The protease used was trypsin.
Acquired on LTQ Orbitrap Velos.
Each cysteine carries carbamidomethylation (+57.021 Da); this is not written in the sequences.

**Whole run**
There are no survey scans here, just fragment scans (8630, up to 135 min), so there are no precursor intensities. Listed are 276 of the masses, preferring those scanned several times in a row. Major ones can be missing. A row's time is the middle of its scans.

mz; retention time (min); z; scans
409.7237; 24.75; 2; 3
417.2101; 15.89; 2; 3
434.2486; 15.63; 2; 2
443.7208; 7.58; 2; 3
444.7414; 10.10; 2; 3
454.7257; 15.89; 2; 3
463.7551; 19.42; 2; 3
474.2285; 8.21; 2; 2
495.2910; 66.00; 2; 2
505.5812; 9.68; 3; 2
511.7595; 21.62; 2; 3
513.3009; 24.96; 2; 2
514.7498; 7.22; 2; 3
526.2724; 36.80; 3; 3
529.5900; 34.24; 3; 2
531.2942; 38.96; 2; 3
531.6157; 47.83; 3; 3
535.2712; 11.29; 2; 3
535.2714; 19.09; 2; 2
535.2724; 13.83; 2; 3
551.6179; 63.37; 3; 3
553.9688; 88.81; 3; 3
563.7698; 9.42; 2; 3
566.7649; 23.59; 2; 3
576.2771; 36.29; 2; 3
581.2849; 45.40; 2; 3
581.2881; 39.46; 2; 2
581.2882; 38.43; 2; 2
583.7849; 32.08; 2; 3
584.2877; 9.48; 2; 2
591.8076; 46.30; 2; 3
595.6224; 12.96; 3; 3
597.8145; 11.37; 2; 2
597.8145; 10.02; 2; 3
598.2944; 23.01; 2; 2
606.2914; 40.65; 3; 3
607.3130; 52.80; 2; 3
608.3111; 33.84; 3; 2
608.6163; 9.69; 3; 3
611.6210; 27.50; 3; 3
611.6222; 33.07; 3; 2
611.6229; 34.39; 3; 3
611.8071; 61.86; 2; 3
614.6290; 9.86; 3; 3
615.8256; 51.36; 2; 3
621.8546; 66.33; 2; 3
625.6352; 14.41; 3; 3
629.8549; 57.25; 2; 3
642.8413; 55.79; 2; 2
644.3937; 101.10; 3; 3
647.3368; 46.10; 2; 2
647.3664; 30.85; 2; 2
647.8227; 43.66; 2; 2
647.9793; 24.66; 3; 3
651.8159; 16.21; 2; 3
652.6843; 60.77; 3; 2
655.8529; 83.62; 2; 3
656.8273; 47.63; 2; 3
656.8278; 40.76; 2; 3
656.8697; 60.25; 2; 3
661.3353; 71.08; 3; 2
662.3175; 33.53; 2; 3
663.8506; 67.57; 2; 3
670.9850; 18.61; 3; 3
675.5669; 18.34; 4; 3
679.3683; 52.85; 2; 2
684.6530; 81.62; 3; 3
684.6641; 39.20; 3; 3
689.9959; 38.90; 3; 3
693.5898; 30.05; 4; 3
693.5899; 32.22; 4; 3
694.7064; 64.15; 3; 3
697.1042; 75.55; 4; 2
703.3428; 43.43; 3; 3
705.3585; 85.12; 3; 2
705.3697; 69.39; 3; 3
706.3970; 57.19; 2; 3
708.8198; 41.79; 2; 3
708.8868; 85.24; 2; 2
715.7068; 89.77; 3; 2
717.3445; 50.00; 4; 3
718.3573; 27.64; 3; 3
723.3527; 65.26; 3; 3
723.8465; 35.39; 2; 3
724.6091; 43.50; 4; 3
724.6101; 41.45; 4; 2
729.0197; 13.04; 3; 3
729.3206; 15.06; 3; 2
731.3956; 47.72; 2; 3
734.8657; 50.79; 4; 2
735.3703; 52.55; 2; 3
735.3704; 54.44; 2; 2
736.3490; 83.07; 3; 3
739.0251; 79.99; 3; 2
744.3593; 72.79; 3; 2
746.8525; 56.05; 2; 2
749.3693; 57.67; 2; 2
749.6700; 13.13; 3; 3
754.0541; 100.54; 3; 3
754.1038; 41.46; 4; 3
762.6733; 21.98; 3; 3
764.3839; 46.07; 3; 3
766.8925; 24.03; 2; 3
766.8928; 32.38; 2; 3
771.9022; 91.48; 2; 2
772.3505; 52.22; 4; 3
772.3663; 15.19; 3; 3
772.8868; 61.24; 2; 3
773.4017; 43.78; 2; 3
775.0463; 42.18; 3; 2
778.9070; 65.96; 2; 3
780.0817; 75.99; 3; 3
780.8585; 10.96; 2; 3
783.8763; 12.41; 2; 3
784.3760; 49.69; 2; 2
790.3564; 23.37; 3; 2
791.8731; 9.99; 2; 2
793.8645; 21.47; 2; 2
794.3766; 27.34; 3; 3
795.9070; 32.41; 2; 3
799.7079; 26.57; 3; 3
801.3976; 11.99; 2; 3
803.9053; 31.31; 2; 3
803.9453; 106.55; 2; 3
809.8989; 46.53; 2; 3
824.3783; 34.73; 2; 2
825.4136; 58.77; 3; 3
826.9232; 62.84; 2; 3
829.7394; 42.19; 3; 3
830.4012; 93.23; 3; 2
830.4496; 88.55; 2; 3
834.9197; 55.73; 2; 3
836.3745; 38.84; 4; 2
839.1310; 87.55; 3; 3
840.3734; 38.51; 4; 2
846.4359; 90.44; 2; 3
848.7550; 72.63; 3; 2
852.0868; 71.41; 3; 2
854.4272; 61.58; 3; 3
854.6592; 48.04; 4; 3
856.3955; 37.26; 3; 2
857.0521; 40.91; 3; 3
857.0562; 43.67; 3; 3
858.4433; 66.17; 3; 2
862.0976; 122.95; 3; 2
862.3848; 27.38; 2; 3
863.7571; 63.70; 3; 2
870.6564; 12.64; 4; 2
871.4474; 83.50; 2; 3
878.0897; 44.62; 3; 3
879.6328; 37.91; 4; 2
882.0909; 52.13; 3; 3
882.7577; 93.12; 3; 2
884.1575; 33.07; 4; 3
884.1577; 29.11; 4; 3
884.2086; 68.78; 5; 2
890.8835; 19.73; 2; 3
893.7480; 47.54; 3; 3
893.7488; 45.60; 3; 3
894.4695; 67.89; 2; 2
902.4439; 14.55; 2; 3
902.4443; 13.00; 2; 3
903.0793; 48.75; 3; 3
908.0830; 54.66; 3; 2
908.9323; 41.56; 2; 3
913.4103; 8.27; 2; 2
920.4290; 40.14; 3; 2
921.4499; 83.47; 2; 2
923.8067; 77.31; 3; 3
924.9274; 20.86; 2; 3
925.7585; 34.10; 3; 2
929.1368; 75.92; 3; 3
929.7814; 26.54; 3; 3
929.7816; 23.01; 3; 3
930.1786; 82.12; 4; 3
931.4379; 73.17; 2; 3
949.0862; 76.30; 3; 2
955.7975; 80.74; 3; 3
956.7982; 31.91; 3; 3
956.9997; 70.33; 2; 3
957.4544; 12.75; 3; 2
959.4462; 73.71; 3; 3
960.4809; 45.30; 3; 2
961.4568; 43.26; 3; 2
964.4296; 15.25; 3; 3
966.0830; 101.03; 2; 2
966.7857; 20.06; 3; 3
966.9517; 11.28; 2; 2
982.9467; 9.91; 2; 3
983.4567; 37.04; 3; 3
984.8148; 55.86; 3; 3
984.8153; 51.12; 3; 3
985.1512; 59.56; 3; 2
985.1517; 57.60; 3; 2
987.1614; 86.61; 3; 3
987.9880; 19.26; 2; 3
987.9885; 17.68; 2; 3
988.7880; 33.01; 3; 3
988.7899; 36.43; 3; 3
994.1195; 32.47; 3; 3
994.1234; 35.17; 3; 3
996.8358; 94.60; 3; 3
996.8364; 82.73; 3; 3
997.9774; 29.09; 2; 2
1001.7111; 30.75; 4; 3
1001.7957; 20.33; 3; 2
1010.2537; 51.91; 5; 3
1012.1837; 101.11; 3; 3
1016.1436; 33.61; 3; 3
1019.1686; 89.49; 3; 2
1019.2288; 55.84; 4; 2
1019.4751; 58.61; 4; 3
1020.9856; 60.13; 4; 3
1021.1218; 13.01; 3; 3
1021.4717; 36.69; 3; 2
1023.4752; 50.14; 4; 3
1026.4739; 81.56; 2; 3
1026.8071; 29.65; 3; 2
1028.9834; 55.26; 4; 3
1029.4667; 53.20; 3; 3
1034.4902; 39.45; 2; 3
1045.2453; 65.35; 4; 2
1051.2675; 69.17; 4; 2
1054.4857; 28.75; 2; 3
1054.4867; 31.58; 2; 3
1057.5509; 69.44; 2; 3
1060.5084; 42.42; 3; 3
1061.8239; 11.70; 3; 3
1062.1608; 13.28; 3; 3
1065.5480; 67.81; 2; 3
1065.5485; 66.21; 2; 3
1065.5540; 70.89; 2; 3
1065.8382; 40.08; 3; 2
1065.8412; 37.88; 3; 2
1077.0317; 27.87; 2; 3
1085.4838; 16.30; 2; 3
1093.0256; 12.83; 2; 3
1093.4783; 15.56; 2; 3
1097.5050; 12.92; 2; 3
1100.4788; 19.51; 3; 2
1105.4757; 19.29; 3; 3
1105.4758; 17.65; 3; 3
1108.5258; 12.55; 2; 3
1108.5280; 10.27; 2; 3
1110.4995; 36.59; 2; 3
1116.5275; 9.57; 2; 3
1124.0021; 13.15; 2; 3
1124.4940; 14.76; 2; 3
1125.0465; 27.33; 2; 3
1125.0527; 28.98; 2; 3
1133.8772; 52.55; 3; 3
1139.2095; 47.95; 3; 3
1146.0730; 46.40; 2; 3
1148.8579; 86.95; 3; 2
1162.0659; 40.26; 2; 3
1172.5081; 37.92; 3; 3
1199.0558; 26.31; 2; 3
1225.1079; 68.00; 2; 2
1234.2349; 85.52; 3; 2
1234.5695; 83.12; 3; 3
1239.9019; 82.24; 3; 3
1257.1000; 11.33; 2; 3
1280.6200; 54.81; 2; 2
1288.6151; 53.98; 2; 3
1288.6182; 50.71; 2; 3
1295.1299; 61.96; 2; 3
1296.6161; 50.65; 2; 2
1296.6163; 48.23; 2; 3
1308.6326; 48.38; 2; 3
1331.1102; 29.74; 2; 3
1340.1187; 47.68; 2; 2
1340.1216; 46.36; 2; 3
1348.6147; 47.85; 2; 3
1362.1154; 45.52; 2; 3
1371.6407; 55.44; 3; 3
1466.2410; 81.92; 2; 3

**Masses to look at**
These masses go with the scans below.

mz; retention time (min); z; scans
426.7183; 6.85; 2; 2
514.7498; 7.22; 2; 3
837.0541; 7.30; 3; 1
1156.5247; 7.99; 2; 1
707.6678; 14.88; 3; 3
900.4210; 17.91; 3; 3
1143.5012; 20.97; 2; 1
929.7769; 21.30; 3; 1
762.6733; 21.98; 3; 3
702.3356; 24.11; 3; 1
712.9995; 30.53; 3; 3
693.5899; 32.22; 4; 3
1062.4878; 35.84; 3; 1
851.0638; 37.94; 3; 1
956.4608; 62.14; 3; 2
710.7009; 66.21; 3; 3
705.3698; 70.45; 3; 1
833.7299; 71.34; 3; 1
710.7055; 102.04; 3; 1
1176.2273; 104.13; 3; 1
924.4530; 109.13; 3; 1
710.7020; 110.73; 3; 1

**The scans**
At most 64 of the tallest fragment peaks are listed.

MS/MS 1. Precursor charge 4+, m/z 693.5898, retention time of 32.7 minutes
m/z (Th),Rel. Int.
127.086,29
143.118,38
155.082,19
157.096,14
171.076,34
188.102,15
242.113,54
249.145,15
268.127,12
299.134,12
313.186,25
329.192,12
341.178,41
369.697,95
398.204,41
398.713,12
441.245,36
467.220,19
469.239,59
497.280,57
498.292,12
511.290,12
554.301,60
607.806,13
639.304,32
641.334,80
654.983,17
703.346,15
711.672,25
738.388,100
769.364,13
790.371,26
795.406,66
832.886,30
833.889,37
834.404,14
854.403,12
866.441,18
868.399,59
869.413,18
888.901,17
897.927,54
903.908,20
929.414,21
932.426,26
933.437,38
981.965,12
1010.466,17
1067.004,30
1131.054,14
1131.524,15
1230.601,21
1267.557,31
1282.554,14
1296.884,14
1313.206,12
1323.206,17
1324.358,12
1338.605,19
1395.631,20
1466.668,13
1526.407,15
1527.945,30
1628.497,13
Peak annotations:
y3: 329.192
y5: 497.280
y5++: 249.145
y6: 554.301
y7: 641.334
y8: 738.388
y8++: 369.697
y9: 795.406
y9++: 398.204
y10: 866.441
y11++: 469.239
y18++: 790.371
y19++: 833.889
y20++: 869.413
y21++: 897.927
y22++: 933.437
y23++: 981.965
y23+++: 654.983
y24++: 1010.466
y25++: 1067.004
y25+++: 711.672
b4: 341.178
b6: 511.290
a2: 143.118
a4: 313.186
internal-GP-CO: 127.086
internal-GP: 155.082
internal-VG: 157.096
internal-P[Oxidation]G: 171.076
internal-P[Oxidation]GA: 242.113
internal-P[Oxidation]GP: 268.127
internal-GAP[Oxidation]G: 299.134
internal-P[Oxidation]GPAGA: 467.220
Proposed peptide: GIP[Oxidation]GAVGAP[Oxidation]GPAGASGDRGEAGAAGPSGPAGPR 70%

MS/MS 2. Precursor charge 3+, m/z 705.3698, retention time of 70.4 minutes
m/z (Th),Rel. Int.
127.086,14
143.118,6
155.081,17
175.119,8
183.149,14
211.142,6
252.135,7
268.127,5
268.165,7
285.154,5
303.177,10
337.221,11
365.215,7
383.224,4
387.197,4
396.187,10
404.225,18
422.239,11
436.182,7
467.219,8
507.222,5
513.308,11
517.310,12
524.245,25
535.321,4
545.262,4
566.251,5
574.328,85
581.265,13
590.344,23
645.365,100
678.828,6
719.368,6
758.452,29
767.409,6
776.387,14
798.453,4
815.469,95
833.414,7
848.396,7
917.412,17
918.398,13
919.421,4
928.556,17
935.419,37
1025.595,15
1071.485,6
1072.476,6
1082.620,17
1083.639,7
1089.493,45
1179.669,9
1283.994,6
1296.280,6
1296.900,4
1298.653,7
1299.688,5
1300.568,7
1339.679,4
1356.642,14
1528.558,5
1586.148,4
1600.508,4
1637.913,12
Peak annotations:
y1: 175.119
y3: 303.177
y4: 404.225
y5: 517.310
y6: 574.328
y7: 645.365
y8: 758.452
y9: 815.469
y10: 928.556
y11: 1025.595
y11++: 513.308
y12: 1082.620
y13: 1179.669
y13++: 590.344
b2: 155.081
b3: 268.127
b5: 396.187
b6: 524.245
b7: 581.265
b10: 848.396
b11: 935.419
b13: 1089.493
b16: 1356.642
y4-NH3: 387.197
y9-NH3: 798.453
b6-NH3: 507.222
b11-H2O: 917.412
b11-NH3: 918.398
b13-H2O: 1071.485
b13-NH3: 1072.476
a2: 127.086
internal-PL-CO: 183.149
internal-PL: 211.142
internal-PGP: 252.135
internal-GPL: 268.165
internal-PGPL: 365.215
internal-PGPLG: 422.239
internal-PGPLGI: 535.321
Proposed peptide: GPP[Oxidation]GAQGPP[Oxidation]GSPGPLGIAGLTGAR 70%

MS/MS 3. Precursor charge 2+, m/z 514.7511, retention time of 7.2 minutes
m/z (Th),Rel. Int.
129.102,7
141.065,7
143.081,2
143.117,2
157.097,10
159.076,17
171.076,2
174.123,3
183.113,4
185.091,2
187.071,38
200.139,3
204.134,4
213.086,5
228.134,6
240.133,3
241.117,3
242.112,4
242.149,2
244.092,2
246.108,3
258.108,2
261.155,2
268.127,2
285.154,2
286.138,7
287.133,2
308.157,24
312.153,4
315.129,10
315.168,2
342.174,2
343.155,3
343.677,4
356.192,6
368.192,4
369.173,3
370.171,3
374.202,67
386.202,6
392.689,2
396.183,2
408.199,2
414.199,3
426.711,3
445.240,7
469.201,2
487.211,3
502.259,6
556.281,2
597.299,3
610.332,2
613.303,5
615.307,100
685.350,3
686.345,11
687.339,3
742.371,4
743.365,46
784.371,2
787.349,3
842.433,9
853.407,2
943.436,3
Peak annotations:
y2: 204.134
y3: 261.155
y4: 374.202
y5: 445.240
y6: 502.259
y7: 615.307
y7++: 308.157
y8: 686.345
y8++: 343.677
y9: 743.365
y10: 842.433
b2: 187.071
b3: 286.138
b5: 414.199
y1-H2O: 129.102
y4-H2O: 356.192
b3-H2O: 268.127
b5-H2O: 396.183
a2: 159.076
a5: 386.202
internal-P[Oxidation]G-CO: 143.081
internal-VG: 157.097
internal-P[Oxidation]G: 171.076
internal-AP[Oxidation]: 185.091
internal-VGA: 228.134
internal-GAP[Oxidation]: 242.112
internal-P[Oxidation]GAP[Oxidation]GG: 469.201
Proposed peptide: GEVGAP[Oxidation]GAP[Oxidation]GGK 90%

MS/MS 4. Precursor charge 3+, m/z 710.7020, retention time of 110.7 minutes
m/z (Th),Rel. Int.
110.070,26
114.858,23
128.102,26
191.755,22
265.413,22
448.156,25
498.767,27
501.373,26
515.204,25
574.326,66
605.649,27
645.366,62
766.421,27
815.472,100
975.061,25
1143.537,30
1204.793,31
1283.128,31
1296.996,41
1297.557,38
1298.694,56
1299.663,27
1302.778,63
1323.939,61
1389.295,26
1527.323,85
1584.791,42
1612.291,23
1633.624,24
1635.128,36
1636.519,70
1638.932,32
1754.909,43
Peak annotations: none
Proposed peptide: no reliable match

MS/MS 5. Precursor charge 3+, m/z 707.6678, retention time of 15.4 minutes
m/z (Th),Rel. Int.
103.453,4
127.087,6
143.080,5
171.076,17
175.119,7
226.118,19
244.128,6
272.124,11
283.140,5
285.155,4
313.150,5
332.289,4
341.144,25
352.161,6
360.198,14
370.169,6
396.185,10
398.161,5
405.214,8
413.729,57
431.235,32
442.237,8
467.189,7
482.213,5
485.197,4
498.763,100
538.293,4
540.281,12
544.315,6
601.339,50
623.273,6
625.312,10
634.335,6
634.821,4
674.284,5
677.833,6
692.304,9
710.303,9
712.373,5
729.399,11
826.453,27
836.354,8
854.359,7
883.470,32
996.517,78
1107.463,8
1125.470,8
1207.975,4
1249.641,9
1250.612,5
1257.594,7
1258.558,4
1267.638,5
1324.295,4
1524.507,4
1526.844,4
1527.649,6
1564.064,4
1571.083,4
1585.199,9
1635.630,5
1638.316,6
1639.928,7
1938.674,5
Peak annotations:
y1: 175.119
y3: 360.198
y4: 431.235
y5: 544.315
y6: 601.339
y7: 729.399
y8: 826.453
y8++: 413.729
y9: 883.470
y9++: 442.237
y10: 996.517
y10++: 498.763
y13: 1267.638
y14++: 677.833
b5: 370.169
b6: 485.197
b9: 710.303
b11: 854.359
b14: 1125.470
y7-NH3: 712.373
y8-NH3++: 405.214
y11-H2O++: 540.281
y13-H2O: 1249.641
y13-NH3: 1250.612
y13-H2O++: 625.312
b5-H2O: 352.161
b6-H2O: 467.189
b9-H2O: 692.304
b11-H2O: 836.354
b14-H2O: 1107.463
internal-P[Oxidation]G-CO: 143.080
internal-P[Oxidation]G: 171.076
internal-PQ: 226.118
internal-P[Oxidation]GT: 272.124
internal-GPQ: 283.140
internal-SPGA: 313.150
internal-PGAD: 341.144
internal-P[Oxidation]GPQ: 396.185
Proposed peptide: GSPGADGPAGSP[Oxidation]GTP[Oxidation]GPQGIAGQR 70%

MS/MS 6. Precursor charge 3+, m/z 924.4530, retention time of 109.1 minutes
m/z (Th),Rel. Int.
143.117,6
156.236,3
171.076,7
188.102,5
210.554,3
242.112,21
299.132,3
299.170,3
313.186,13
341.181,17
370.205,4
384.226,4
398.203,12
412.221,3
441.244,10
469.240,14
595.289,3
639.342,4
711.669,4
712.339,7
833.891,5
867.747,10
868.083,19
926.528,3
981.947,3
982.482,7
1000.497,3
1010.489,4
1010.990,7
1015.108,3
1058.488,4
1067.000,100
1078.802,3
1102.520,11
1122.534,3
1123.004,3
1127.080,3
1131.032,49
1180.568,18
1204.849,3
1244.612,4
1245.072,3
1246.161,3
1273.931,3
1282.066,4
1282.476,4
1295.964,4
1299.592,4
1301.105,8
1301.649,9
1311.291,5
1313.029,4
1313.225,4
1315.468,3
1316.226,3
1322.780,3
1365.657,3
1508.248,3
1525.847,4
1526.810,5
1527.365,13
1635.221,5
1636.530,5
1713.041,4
Peak annotations:
y9++: 398.203
y11++: 469.240
y19++: 833.891
y24++: 1010.489
y25++: 1067.000
y26++: 1102.520
y27++: 1131.032
y28++: 1180.568
y30++: 1244.612
y31++: 1301.105
y31+++: 867.747
b4: 341.181
b5: 412.221
b8: 639.342
y25-NH3++: 1058.488
y27-NH3++: 1122.534
a2: 143.117
a4: 313.186
internal-P[Oxidation]G: 171.076
internal-P[Oxidation]GA: 242.112
internal-GAP[Oxidation]G: 299.132
internal-AVGA: 299.170
y31+++ 13C: 868.083
y24++ 13C: 1010.990
Proposed peptide: GIP[Oxidation]GAVGAP[Oxidation]GPAGASGDRGEAGAAGPSGPAGPR 35%

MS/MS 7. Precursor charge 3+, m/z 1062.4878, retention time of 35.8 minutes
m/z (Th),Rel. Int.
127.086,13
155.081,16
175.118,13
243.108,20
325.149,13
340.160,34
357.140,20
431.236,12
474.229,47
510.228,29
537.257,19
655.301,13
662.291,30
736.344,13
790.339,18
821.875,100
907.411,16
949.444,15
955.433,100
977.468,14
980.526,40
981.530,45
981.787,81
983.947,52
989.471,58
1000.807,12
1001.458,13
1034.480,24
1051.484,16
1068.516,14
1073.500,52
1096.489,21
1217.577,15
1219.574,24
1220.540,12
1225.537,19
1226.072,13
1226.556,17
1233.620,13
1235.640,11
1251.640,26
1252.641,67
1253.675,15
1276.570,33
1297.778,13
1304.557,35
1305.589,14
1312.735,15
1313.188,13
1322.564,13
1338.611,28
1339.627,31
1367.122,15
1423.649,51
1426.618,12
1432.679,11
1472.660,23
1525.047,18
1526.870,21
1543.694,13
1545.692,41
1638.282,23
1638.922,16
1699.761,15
Peak annotations:
y1: 175.118
y4: 474.229
y6: 662.291
y7: 790.339
y10: 1073.500
y10++: 537.257
y16: 1545.692
y17++: 821.875
y18: 1699.761
y20++: 955.433
y21++: 983.947
y24++: 1096.489
y29++: 1338.611
y30++: 1367.122
y31++: 1423.649
b4: 243.108
b5: 340.160
b7: 510.228
b13: 1051.484
b15: 1219.574
b16: 1276.570
b19: 1543.694
internal-GP-CO: 127.086
internal-GP: 155.081
internal-GPP[Oxidation]G: 325.149
internal-GP[Oxidation]EG: 357.140
Proposed peptide: GGAGPP[Oxidation]GP[Oxidation]EGGKGPAGPP[Oxidation]GPP[Oxidation]GASGSP[Oxidation]GLQGMP[Oxidation]GER 35%

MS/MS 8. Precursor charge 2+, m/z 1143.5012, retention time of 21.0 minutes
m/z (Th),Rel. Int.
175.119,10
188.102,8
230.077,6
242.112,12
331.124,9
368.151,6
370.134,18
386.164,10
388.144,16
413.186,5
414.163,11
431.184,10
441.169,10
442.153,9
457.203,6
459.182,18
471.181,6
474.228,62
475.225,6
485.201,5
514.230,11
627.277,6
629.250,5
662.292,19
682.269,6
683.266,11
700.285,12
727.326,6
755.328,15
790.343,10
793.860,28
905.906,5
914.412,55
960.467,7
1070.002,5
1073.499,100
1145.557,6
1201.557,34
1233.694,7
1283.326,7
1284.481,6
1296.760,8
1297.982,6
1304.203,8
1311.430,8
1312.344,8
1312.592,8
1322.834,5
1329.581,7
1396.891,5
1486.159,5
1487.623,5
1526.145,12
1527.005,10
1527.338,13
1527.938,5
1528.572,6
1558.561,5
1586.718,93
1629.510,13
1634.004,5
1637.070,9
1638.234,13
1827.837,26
Peak annotations:
y1: 175.119
y4: 474.228
y6: 662.292
y7: 790.343
y10: 1073.499
y4-NH3: 457.203
internal-GPS: 242.112
internal-GDTG: 331.124
Proposed peptide: GSP[Oxidation]GPSGTP[Oxidation]GDTGP[Oxidation]P[Oxidation]GLQGMP[Oxidation]GER 15%; else GSP[Oxidation]GP[Oxidation]SGTP[Oxidation]GDTGPP[Oxidation]GLQGMP[Oxidation]GER 15%

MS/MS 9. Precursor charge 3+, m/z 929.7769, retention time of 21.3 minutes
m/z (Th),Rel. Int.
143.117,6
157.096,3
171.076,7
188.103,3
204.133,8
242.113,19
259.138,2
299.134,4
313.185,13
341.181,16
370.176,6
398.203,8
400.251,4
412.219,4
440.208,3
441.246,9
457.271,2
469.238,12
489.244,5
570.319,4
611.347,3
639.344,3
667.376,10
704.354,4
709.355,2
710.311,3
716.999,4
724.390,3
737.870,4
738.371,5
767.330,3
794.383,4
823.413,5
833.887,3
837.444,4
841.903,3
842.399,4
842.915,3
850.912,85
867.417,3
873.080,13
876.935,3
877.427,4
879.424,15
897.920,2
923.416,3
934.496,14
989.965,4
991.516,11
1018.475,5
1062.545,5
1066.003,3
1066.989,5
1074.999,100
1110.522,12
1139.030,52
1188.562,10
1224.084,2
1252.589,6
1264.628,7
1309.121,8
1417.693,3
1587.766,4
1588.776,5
Peak annotations:
y9++: 398.203
y11++: 469.238
y16++: 704.354
y19++: 833.887
y21++: 897.920
y23++: 989.965
y24++: 1018.475
y25++: 1074.999
y26++: 1110.522
y27++: 1139.030
y28++: 1188.562
y29++: 1224.084
y30++: 1252.589
y31++: 1309.121
y31+++: 873.080
b4: 341.181
b5: 412.219
b8: 639.344
y12-NH3++: 489.244
y25-H2O++: 1066.003
a2: 143.117
a4: 313.185
a8: 611.347
internal-VG: 157.096
internal-P[Oxidation]G: 171.076
internal-P[Oxidation]GA: 242.113
internal-GAP[Oxidation]G: 299.134
Proposed peptide: GIP[Oxidation]GAVGAP[Oxidation]GP[Oxidation]AGASGDRGEAGAAGPSGPAGPR 40%

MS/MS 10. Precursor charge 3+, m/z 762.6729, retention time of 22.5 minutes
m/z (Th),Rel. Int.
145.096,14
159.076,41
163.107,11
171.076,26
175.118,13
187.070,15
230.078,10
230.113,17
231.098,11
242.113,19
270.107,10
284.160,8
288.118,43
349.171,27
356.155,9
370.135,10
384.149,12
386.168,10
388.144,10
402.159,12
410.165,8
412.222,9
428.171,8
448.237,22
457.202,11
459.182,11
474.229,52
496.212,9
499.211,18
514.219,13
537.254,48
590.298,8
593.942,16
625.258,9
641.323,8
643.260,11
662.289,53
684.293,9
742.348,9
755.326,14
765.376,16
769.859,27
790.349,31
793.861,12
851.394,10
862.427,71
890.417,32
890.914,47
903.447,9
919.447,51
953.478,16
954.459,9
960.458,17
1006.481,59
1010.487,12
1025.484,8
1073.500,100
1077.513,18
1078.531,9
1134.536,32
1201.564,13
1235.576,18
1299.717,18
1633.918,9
Peak annotations:
y1: 175.118
y4: 474.229
y6: 662.289
y7: 790.349
y9: 960.458
y10: 1073.500
y10++: 537.254
y4-NH3: 457.202
b5-H2O: 410.165
a3: 230.113
internal-P[Oxidation]GL: 284.160
Proposed peptide: GSP[Oxidation]GP[Oxidation]SGTP[Oxidation]GDTGPP[Oxidation]GLQGMP[Oxidation]GER 15%; else GSP[Oxidation]GPSGTP[Oxidation]GDTGP[Oxidation]P[Oxidation]GLQGMP[Oxidation]GER 15%

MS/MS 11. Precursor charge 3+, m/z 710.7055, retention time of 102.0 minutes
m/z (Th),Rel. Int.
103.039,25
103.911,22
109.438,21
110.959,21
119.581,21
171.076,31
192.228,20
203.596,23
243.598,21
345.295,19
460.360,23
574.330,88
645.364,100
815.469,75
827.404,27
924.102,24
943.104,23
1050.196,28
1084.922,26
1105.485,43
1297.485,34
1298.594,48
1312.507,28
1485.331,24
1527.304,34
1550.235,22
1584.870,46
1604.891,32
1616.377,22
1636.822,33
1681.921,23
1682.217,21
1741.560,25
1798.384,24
Peak annotations:
y6: 574.330
y7: 645.364
y9: 815.469
b13: 1105.485
b15-NH3: 1298.594
Proposed peptide: GPP[Oxidation]GAQGPP[Oxidation]GSP[Oxidation]GPLGIAGLTGAR 10%; else GP[Oxidation]P[Oxidation]GAQGPP[Oxidation]GSPGPLGIAGLTGAR 5%; else GP[Oxidation]P[Oxidation]GAQGPPGSP[Oxidation]GPLGIAGLTGAR 5%; else GP[Oxidation]PGAQGPP[Oxidation]GSP[Oxidation]GPLGIAGLTGAR 5%

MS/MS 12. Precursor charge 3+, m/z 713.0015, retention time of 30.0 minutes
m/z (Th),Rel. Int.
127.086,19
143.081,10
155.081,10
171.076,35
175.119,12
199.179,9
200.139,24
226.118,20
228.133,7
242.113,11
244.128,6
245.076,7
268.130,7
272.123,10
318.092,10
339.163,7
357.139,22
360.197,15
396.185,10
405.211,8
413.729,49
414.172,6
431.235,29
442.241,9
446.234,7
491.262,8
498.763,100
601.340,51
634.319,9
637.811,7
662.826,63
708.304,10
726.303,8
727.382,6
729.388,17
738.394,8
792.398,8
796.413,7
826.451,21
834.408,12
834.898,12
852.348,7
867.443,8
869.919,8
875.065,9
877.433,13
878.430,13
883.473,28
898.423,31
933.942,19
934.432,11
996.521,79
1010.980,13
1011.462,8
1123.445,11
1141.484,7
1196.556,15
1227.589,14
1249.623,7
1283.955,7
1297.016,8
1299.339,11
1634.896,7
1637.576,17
Peak annotations:
y1: 175.119
y3: 360.197
y4: 431.235
y6: 601.340
y8: 826.451
y8++: 413.729
y9: 883.473
y9++: 442.241
y10: 996.521
y10++: 498.763
y13++: 634.319
b9: 726.303
y8-NH3++: 405.211
y13-H2O: 1249.623
b11-H2O: 852.348
internal-GP-CO: 127.086
internal-P[Oxidation]G-CO: 143.081
internal-GP: 155.081
internal-P[Oxidation]G: 171.076
internal-PQ: 226.118
internal-P[Oxidation]GA: 242.113
internal-P[Oxidation]GP: 268.130
internal-P[Oxidation]GT: 272.123
internal-P[Oxidation]GAD: 357.139
internal-P[Oxidation]GPQ: 396.185
Proposed peptide: GSP[Oxidation]GADGPAGSP[Oxidation]GTP[Oxidation]GPQGIAGQR 35%; else GSPGADGP[Oxidation]AGSP[Oxidation]GTP[Oxidation]GPQGIAGQR 5%

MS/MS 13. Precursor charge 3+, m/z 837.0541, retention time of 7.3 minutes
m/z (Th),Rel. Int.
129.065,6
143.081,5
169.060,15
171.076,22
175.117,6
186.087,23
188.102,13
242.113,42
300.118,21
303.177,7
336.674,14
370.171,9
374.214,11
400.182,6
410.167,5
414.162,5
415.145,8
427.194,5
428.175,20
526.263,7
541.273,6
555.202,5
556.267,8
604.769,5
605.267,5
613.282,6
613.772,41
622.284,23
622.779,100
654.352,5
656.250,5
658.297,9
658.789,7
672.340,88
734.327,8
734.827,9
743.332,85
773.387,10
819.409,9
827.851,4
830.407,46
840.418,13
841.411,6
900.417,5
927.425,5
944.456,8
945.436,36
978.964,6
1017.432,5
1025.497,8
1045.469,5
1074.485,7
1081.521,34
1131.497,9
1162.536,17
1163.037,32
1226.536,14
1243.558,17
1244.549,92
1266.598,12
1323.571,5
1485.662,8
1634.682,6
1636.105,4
Peak annotations:
y1: 175.117
y3: 303.177
y4: 374.214
y7: 672.340
y7++: 336.674
y8: 773.387
y9: 830.407
y10: 944.456
y13: 1243.558
y13++: 622.284
y25++: 1162.536
b2: 186.087
b5: 427.194
b11: 1025.497
b14: 1266.598
y10-NH3: 927.425
y13-NH3: 1226.536
y13-H2O++: 613.282
y13-NH3++: 613.772
y16-NH3++: 734.327
b2-NH3: 169.060
b5-NH3: 410.167
internal-P[Oxidation]GA: 242.113
internal-GEP[Oxidation]: 300.118
internal-QP[Oxidation]GA: 370.171
internal-TP[Oxidation]GQ: 400.182
internal-P[Oxidation]GEN: 414.162
internal-P[Oxidation]GAQGV: 526.263
y16-NH3++ 13C: 734.827
y25++ 13C: 1163.037
Proposed peptide: GQP[Oxidation]GAQGVKGEP[Oxidation]GAP[Oxidation]GENGTP[Oxidation]GQAGAR 40%

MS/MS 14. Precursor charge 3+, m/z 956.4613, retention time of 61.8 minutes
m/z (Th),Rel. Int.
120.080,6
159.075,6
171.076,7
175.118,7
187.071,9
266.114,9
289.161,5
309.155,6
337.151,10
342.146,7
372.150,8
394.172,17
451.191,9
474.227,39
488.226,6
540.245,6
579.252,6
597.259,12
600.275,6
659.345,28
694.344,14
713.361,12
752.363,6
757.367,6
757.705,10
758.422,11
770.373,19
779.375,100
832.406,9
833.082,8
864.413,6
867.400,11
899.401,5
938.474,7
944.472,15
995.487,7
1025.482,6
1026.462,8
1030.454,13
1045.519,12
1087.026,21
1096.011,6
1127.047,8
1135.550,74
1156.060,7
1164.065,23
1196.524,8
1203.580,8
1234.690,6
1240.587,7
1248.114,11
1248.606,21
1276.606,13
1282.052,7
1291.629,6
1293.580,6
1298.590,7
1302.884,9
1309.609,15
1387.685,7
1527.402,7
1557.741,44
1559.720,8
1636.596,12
Peak annotations:
y1: 175.118
y13: 1240.587
y16++: 757.367
b4: 309.155
b12: 1045.519
b30-NH3++: 1309.609
Proposed peptide: GPPGPMGPP[Oxidation]GLAGPPGESGREGAPGAEGSPGR with an M+1 precursor 15%; else GPPGPMGPPGLAGPPGESGREGAPGAEGSP[Oxidation]GR with an M+1 precursor 10%

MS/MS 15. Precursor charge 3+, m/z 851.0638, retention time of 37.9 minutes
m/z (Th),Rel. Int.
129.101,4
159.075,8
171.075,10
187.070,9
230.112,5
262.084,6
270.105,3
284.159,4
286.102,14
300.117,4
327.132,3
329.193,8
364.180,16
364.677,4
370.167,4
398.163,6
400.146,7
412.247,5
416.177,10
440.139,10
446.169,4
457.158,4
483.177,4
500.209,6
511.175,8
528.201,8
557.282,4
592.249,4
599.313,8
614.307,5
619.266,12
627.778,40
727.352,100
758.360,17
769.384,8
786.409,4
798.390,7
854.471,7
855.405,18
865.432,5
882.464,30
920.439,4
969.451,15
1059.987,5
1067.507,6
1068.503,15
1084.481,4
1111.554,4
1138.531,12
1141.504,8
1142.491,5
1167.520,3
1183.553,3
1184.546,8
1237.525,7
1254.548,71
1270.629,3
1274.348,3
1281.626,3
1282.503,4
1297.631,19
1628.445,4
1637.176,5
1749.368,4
Peak annotations:
y3: 329.193
y5: 557.282
y6: 614.307
y7: 727.352
y7++: 364.180
y8: 798.390
y9: 855.405
y10: 969.451
y11: 1084.481
y12: 1141.504
y13: 1254.548
y13++: 627.778
y22++: 1068.503
b2: 187.070
b5: 416.177
b13: 1184.546
b14: 1297.631
y13-NH3: 1237.525
y13-NH3++: 619.266
y22-NH3++: 1059.987
b3-H2O: 270.105
b4-H2O: 327.132
b5-H2O: 398.163
b13-NH3: 1167.520
a2: 159.075
internal-P[Oxidation]G: 171.075
internal-TGA: 230.112
internal-P[Oxidation]GL: 284.159
internal-P[Oxidation]GD: 286.102
internal-P[Oxidation]GDN: 400.146
internal-P[Oxidation]GDNGA: 528.201
Proposed peptide: GETGAP[Oxidation]GLKGENGLP[Oxidation]GDNGAP[Oxidation]GPMGPR 65%

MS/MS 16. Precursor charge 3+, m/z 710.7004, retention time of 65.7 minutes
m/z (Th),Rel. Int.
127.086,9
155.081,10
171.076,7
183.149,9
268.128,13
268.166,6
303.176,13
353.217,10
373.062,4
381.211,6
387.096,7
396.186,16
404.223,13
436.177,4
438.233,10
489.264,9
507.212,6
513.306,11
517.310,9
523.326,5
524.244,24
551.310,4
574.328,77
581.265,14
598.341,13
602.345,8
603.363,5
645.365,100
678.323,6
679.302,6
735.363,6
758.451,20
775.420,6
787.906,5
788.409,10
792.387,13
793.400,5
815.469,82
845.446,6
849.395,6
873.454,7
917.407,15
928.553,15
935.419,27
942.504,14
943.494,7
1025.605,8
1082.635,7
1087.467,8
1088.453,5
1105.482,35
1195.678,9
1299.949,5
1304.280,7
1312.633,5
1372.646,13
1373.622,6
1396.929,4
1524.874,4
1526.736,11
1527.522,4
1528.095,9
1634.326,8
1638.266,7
Peak annotations:
y3: 303.176
y4: 404.223
y5: 517.310
y6: 574.328
y7: 645.365
y8: 758.451
y9: 815.469
y10: 928.553
y11: 1025.605
y11++: 513.306
y12: 1082.635
y13: 1195.678
y13++: 598.341
y17++: 775.420
b2: 155.081
b3: 268.128
b5: 396.186
b6: 524.244
b7: 581.265
b8: 678.323
b11: 935.419
b13: 1105.482
b16: 1372.646
b6-NH3: 507.212
b11-H2O: 917.407
b13-H2O: 1087.467
b13-NH3: 1088.453
a2: 127.086
internal-P[Oxidation]G: 171.076
internal-GPL: 268.166
internal-P[Oxidation]GPL: 381.211
internal-P[Oxidation]GPLG: 438.233
Proposed peptide: GPP[Oxidation]GAQGPP[Oxidation]GSP[Oxidation]GPLGIAGLTGAR 65%

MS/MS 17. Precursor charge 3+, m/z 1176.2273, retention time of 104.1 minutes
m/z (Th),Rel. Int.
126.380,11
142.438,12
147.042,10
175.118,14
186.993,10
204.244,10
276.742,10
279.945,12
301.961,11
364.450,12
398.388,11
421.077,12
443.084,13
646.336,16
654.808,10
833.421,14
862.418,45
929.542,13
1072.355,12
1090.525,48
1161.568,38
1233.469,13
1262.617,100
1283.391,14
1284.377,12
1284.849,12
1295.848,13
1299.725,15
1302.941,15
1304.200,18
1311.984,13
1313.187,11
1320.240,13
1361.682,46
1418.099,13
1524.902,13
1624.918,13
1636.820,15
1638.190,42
Peak annotations:
y1: 175.118
y8: 862.418
y10: 1090.525
y11: 1161.568
y12: 1262.617
y13: 1361.682
Proposed peptide: GFEESEPVSGSFTTALDGPSGLVTAN[Deamidated]ITDSEALAR 60%

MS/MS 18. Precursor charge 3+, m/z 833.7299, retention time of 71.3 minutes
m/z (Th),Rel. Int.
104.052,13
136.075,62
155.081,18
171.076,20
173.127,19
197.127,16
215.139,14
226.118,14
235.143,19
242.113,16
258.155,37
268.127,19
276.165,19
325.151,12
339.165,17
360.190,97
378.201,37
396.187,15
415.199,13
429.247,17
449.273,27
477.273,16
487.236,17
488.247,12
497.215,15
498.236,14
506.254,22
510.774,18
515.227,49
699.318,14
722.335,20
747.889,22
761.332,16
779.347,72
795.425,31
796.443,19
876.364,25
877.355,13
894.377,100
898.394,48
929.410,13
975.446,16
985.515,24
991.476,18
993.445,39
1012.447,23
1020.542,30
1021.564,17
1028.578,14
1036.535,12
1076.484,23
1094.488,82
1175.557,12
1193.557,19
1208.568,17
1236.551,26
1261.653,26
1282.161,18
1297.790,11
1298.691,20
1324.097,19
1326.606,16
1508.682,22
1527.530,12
Peak annotations:
y2: 276.165
y4: 506.254
y6: 722.335
y7: 779.347
y8: 894.377
y9: 993.445
y10: 1094.488
y11: 1193.557
y14: 1508.682
b2: 215.139
b3: 378.201
b4: 477.273
b10: 991.476
b12: 1175.557
y2-H2O: 258.155
y4-H2O: 488.247
y7-H2O: 761.332
y8-H2O: 876.364
y8-NH3: 877.355
y9-H2O: 975.446
y10-H2O: 1076.484
b2-H2O: 197.127
b3-H2O: 360.190
a4: 449.273
internal-GAP: 226.118
internal-PSMV: 415.199
internal-PMTGGA: 515.227
M immonium: 104.052
Y immonium: 136.075
Proposed peptide: ITYVPMTGGAPSMVTVDGTDTETR 99%

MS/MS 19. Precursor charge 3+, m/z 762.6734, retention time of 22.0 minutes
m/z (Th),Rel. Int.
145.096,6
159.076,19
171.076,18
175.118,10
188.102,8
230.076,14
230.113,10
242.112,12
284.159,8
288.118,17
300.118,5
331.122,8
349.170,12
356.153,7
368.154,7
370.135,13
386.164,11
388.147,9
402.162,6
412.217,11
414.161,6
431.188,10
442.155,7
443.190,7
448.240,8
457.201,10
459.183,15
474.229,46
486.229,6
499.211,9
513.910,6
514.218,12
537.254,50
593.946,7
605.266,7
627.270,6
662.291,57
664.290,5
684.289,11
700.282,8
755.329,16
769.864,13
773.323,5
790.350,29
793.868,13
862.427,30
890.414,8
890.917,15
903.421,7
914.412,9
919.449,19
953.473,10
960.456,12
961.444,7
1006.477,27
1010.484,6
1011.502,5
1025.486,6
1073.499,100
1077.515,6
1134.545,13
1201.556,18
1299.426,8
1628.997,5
Peak annotations:
y1: 175.118
y4: 474.229
y5: 605.266
y6: 662.291
y7: 790.350
y9: 960.456
y10: 1073.499
y10++: 537.254
b6: 499.211
y4-NH3: 457.201
y7-NH3: 773.323
a3: 230.113
internal-GT: 159.076
internal-P[Oxidation]G: 171.076
internal-GPS: 242.112
internal-P[Oxidation]GL: 284.159
internal-P[Oxidation]GE: 300.118
internal-GDTG: 331.122
internal-P[Oxidation]GLQ: 412.217
Proposed peptide: GSP[Oxidation]GPSGTP[Oxidation]GDTGP[Oxidation]P[Oxidation]GLQGMP[Oxidation]GER 25%; else GSP[Oxidation]GP[Oxidation]SGTP[Oxidation]GDTGPP[Oxidation]GLQGMP[Oxidation]GER 5%

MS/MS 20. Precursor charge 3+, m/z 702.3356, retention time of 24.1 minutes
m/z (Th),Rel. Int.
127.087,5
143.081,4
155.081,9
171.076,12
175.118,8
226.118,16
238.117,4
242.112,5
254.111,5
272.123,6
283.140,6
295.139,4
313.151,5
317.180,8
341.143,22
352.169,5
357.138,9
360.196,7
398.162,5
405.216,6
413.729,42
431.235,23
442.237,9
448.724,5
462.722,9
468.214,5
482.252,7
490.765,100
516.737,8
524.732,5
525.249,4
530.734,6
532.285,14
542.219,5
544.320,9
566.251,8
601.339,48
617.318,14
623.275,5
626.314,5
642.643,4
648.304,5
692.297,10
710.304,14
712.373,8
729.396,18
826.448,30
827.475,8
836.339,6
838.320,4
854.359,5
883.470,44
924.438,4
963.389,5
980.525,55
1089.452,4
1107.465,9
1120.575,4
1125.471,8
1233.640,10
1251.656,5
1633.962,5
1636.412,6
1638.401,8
Peak annotations:
y1: 175.118
y3: 360.196
y4: 431.235
y5: 544.320
y6: 601.339
y7: 729.396
y8: 826.448
y8++: 413.729
y9: 883.470
y9++: 442.237
y10: 980.525
y10++: 490.765
y13: 1251.656
y13++: 626.314
b3: 242.112
b7: 542.219
b9: 710.304
b11: 854.359
b14: 1125.471
y7-NH3: 712.373
y8-NH3++: 405.216
y10-NH3++: 482.252
y11-H2O++: 532.285
y12-H2O: 1120.575
y13-H2O: 1233.640
y13-H2O++: 617.318
b9-H2O: 692.297
b11-H2O: 836.339
b14-H2O: 1107.465
internal-PG-CO: 127.087
internal-P[Oxidation]G-CO: 143.081
internal-PG: 155.081
internal-P[Oxidation]G: 171.076
internal-PQ: 226.118
internal-P[Oxidation]GT-H2O: 254.111
internal-P[Oxidation]GT: 272.123
internal-GPQ: 283.140
internal-SPGA: 313.151
internal-PGAD: 341.143
internal-PGADG: 398.162
Proposed peptide: GSPGADGPAGSP[Oxidation]GTPGPQGIAGQR 75%

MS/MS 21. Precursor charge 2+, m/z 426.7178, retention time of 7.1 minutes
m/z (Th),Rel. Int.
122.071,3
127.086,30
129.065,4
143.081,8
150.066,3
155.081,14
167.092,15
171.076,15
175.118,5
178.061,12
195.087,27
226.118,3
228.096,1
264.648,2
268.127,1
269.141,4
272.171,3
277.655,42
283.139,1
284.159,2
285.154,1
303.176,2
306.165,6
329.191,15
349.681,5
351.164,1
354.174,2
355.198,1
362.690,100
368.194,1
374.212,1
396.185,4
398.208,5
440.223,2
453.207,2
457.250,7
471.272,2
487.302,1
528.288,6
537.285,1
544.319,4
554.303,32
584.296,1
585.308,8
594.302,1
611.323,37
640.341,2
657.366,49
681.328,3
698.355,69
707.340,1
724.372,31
Peak annotations:
y1: 175.118
y2: 272.171
y3: 329.191
y4: 457.250
y5: 554.303
y5++: 277.655
y6: 611.323
y6++: 306.165
y7: 724.372
y7++: 362.690
y8++: 398.208
b2: 129.065
b5: 396.185
y4-NH3: 440.223
y5-NH3++: 269.141
y6-NH3: 594.302
y7-NH3: 707.340
y7-NH3++: 354.174
a5: 368.194
internal-GP-CO: 127.086
internal-P[Oxidation]G-CO: 143.081
internal-GP: 155.081
internal-P[Oxidation]G: 171.076
internal-PQ: 226.118
internal-P[Oxidation]GP: 268.127
internal-GPQ: 283.139
internal-P[Oxidation]GPQG: 453.207
Proposed peptide: GAP[Oxidation]GPQGPR 90%

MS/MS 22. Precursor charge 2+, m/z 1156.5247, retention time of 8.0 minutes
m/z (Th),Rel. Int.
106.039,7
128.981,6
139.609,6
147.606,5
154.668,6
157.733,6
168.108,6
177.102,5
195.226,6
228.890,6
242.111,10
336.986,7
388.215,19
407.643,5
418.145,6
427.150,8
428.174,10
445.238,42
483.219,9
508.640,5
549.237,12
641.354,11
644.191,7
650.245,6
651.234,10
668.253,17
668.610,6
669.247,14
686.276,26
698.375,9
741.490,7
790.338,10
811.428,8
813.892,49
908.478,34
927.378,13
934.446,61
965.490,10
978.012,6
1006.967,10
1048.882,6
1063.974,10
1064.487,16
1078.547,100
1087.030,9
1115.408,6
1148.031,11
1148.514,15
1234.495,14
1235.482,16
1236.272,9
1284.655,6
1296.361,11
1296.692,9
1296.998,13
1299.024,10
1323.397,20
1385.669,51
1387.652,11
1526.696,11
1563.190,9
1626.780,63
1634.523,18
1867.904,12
Peak annotations:
y4: 388.215
y5: 445.238
y7: 641.354
y8: 698.375
y9: 811.428
y10: 908.478
y11: 965.490
y12: 1078.547
y15: 1385.669
y18: 1626.780
y18++: 813.892
y21: 1867.904
y21++: 934.446
b8: 686.276
b11: 927.378
b14: 1234.495
b5-H2O: 427.150
b8-H2O: 668.253
b8-NH3: 669.247
parent-NH3++: 1148.031
internal-P[Oxidation]GA: 242.111
internal-P[Oxidation]GAP[Oxidation]GA: 483.219
internal-P[Oxidation]GAP[Oxidation]GH: 549.237
Proposed peptide: GENGSP[Oxidation]GAP[Oxidation]GAP[Oxidation]GHP[Oxidation]GPP[Oxidation]GPVGPSGK 40%

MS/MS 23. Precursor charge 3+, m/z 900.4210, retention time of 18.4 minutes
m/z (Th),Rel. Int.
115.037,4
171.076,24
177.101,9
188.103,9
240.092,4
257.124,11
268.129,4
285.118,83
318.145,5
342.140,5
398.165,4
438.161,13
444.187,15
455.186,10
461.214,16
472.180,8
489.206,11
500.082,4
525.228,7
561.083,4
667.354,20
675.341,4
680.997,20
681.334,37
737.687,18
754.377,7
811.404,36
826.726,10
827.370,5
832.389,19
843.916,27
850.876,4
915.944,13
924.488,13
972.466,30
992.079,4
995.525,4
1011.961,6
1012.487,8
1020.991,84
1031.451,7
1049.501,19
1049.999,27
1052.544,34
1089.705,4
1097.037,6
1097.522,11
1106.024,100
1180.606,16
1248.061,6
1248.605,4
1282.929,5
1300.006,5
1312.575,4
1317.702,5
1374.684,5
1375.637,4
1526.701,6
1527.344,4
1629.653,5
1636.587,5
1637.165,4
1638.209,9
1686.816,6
Peak annotations:
y7: 667.354
y8: 754.377
y9: 811.404
y10: 924.488
y11: 995.525
y12: 1052.544
y13: 1180.606
y15: 1374.684
y19: 1686.816
y19++: 843.916
y21++: 915.944
y22++: 972.466
y23++: 1020.991
y24++: 1049.501
y25++: 1106.024
y28+++: 832.389
b3: 318.145
b5: 489.206
y23-NH3++: 1012.487
y25-NH3++: 1097.522
b5-NH3: 472.180
a2: 177.101
a5: 461.214
internal-P[Oxidation]G: 171.076
internal-QGA: 257.124
internal-P[Oxidation]GP: 268.129
internal-P[Oxidation]GN: 285.118
internal-GNP[Oxidation]G: 342.140
internal-P[Oxidation]GNP[Oxidation]: 398.165
internal-P[Oxidation]GNP[Oxidation]G: 455.186
internal-P[Oxidation]GPP[Oxidation]GS: 525.228
y24++ 13C: 1049.999
Proposed peptide: GFP[Oxidation]GNP[Oxidation]GPP[Oxidation]GSP[Oxidation]GAAGHQGAIGSP[Oxidation]GPAGPR 65%

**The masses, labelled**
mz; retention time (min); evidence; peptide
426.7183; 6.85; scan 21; GAP[Oxidation]GPQGPR
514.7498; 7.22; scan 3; GEVGAP[Oxidation]GAP[Oxidation]GGK
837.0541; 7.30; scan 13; GQP[Oxidation]GAQGVKGEP[Oxidation]GAP[Oxidation]GENGTP[Oxidation]GQAGAR (only a guess)
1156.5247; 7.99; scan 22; GENGSP[Oxidation]GAP[Oxidation]GAP[Oxidation]GHP[Oxidation]GPP[Oxidation]GPVGPSGK (only a guess)
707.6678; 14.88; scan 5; GSPGADGPAGSP[Oxidation]GTP[Oxidation]GPQGIAGQR (uncertain)
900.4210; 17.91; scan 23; GFP[Oxidation]GNP[Oxidation]GPP[Oxidation]GSP[Oxidation]GAAGHQGAIGSP[Oxidation]GPAGPR (uncertain)
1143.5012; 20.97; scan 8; GSP[Oxidation]GPSGTP[Oxidation]GDTGP[Oxidation]P[Oxidation]GLQGMP[Oxidation]GER (only a guess)
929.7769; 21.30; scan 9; GIP[Oxidation]GAVGAP[Oxidation]GP[Oxidation]AGASGDRGEAGAAGPSGPAGPR (only a guess)
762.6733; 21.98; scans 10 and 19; GSP[Oxidation]GPSGTP[Oxidation]GDTGP[Oxidation]P[Oxidation]GLQGMP[Oxidation]GER (only a guess)
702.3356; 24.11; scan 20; GSPGADGPAGSP[Oxidation]GTPGPQGIAGQR (uncertain)
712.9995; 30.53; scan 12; GSP[Oxidation]GADGPAGSP[Oxidation]GTP[Oxidation]GPQGIAGQR (only a guess)
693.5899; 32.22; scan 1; GIP[Oxidation]GAVGAP[Oxidation]GPAGASGDRGEAGAAGPSGPAGPR (uncertain)
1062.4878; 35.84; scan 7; GGAGPP[Oxidation]GP[Oxidation]EGGKGPAGPP[Oxidation]GPP[Oxidation]GASGSP[Oxidation]GLQGMP[Oxidation]GER (only a guess)
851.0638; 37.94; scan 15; GETGAP[Oxidation]GLKGENGLP[Oxidation]GDNGAP[Oxidation]GPMGPR (uncertain)
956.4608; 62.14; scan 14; GPPGPMGPP[Oxidation]GLAGPPGESGREGAPGAEGSPGR with an M+1 precursor (only a guess)
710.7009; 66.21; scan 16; GPP[Oxidation]GAQGPP[Oxidation]GSP[Oxidation]GPLGIAGLTGAR (uncertain)
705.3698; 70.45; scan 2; GPP[Oxidation]GAQGPP[Oxidation]GSPGPLGIAGLTGAR (uncertain)
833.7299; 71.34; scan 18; ITYVPMTGGAPSMVTVDGTDTETR
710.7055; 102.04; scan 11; GPP[Oxidation]GAQGPP[Oxidation]GSP[Oxidation]GPLGIAGLTGAR (only a guess)
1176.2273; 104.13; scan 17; GFEESEPVSGSFTTALDGPSGLVTAN[Deamidated]ITDSEALAR (uncertain)
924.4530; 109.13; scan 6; GIP[Oxidation]GAVGAP[Oxidation]GPAGASGDRGEAGAAGPSGPAGPR (only a guess)
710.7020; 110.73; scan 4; not assigned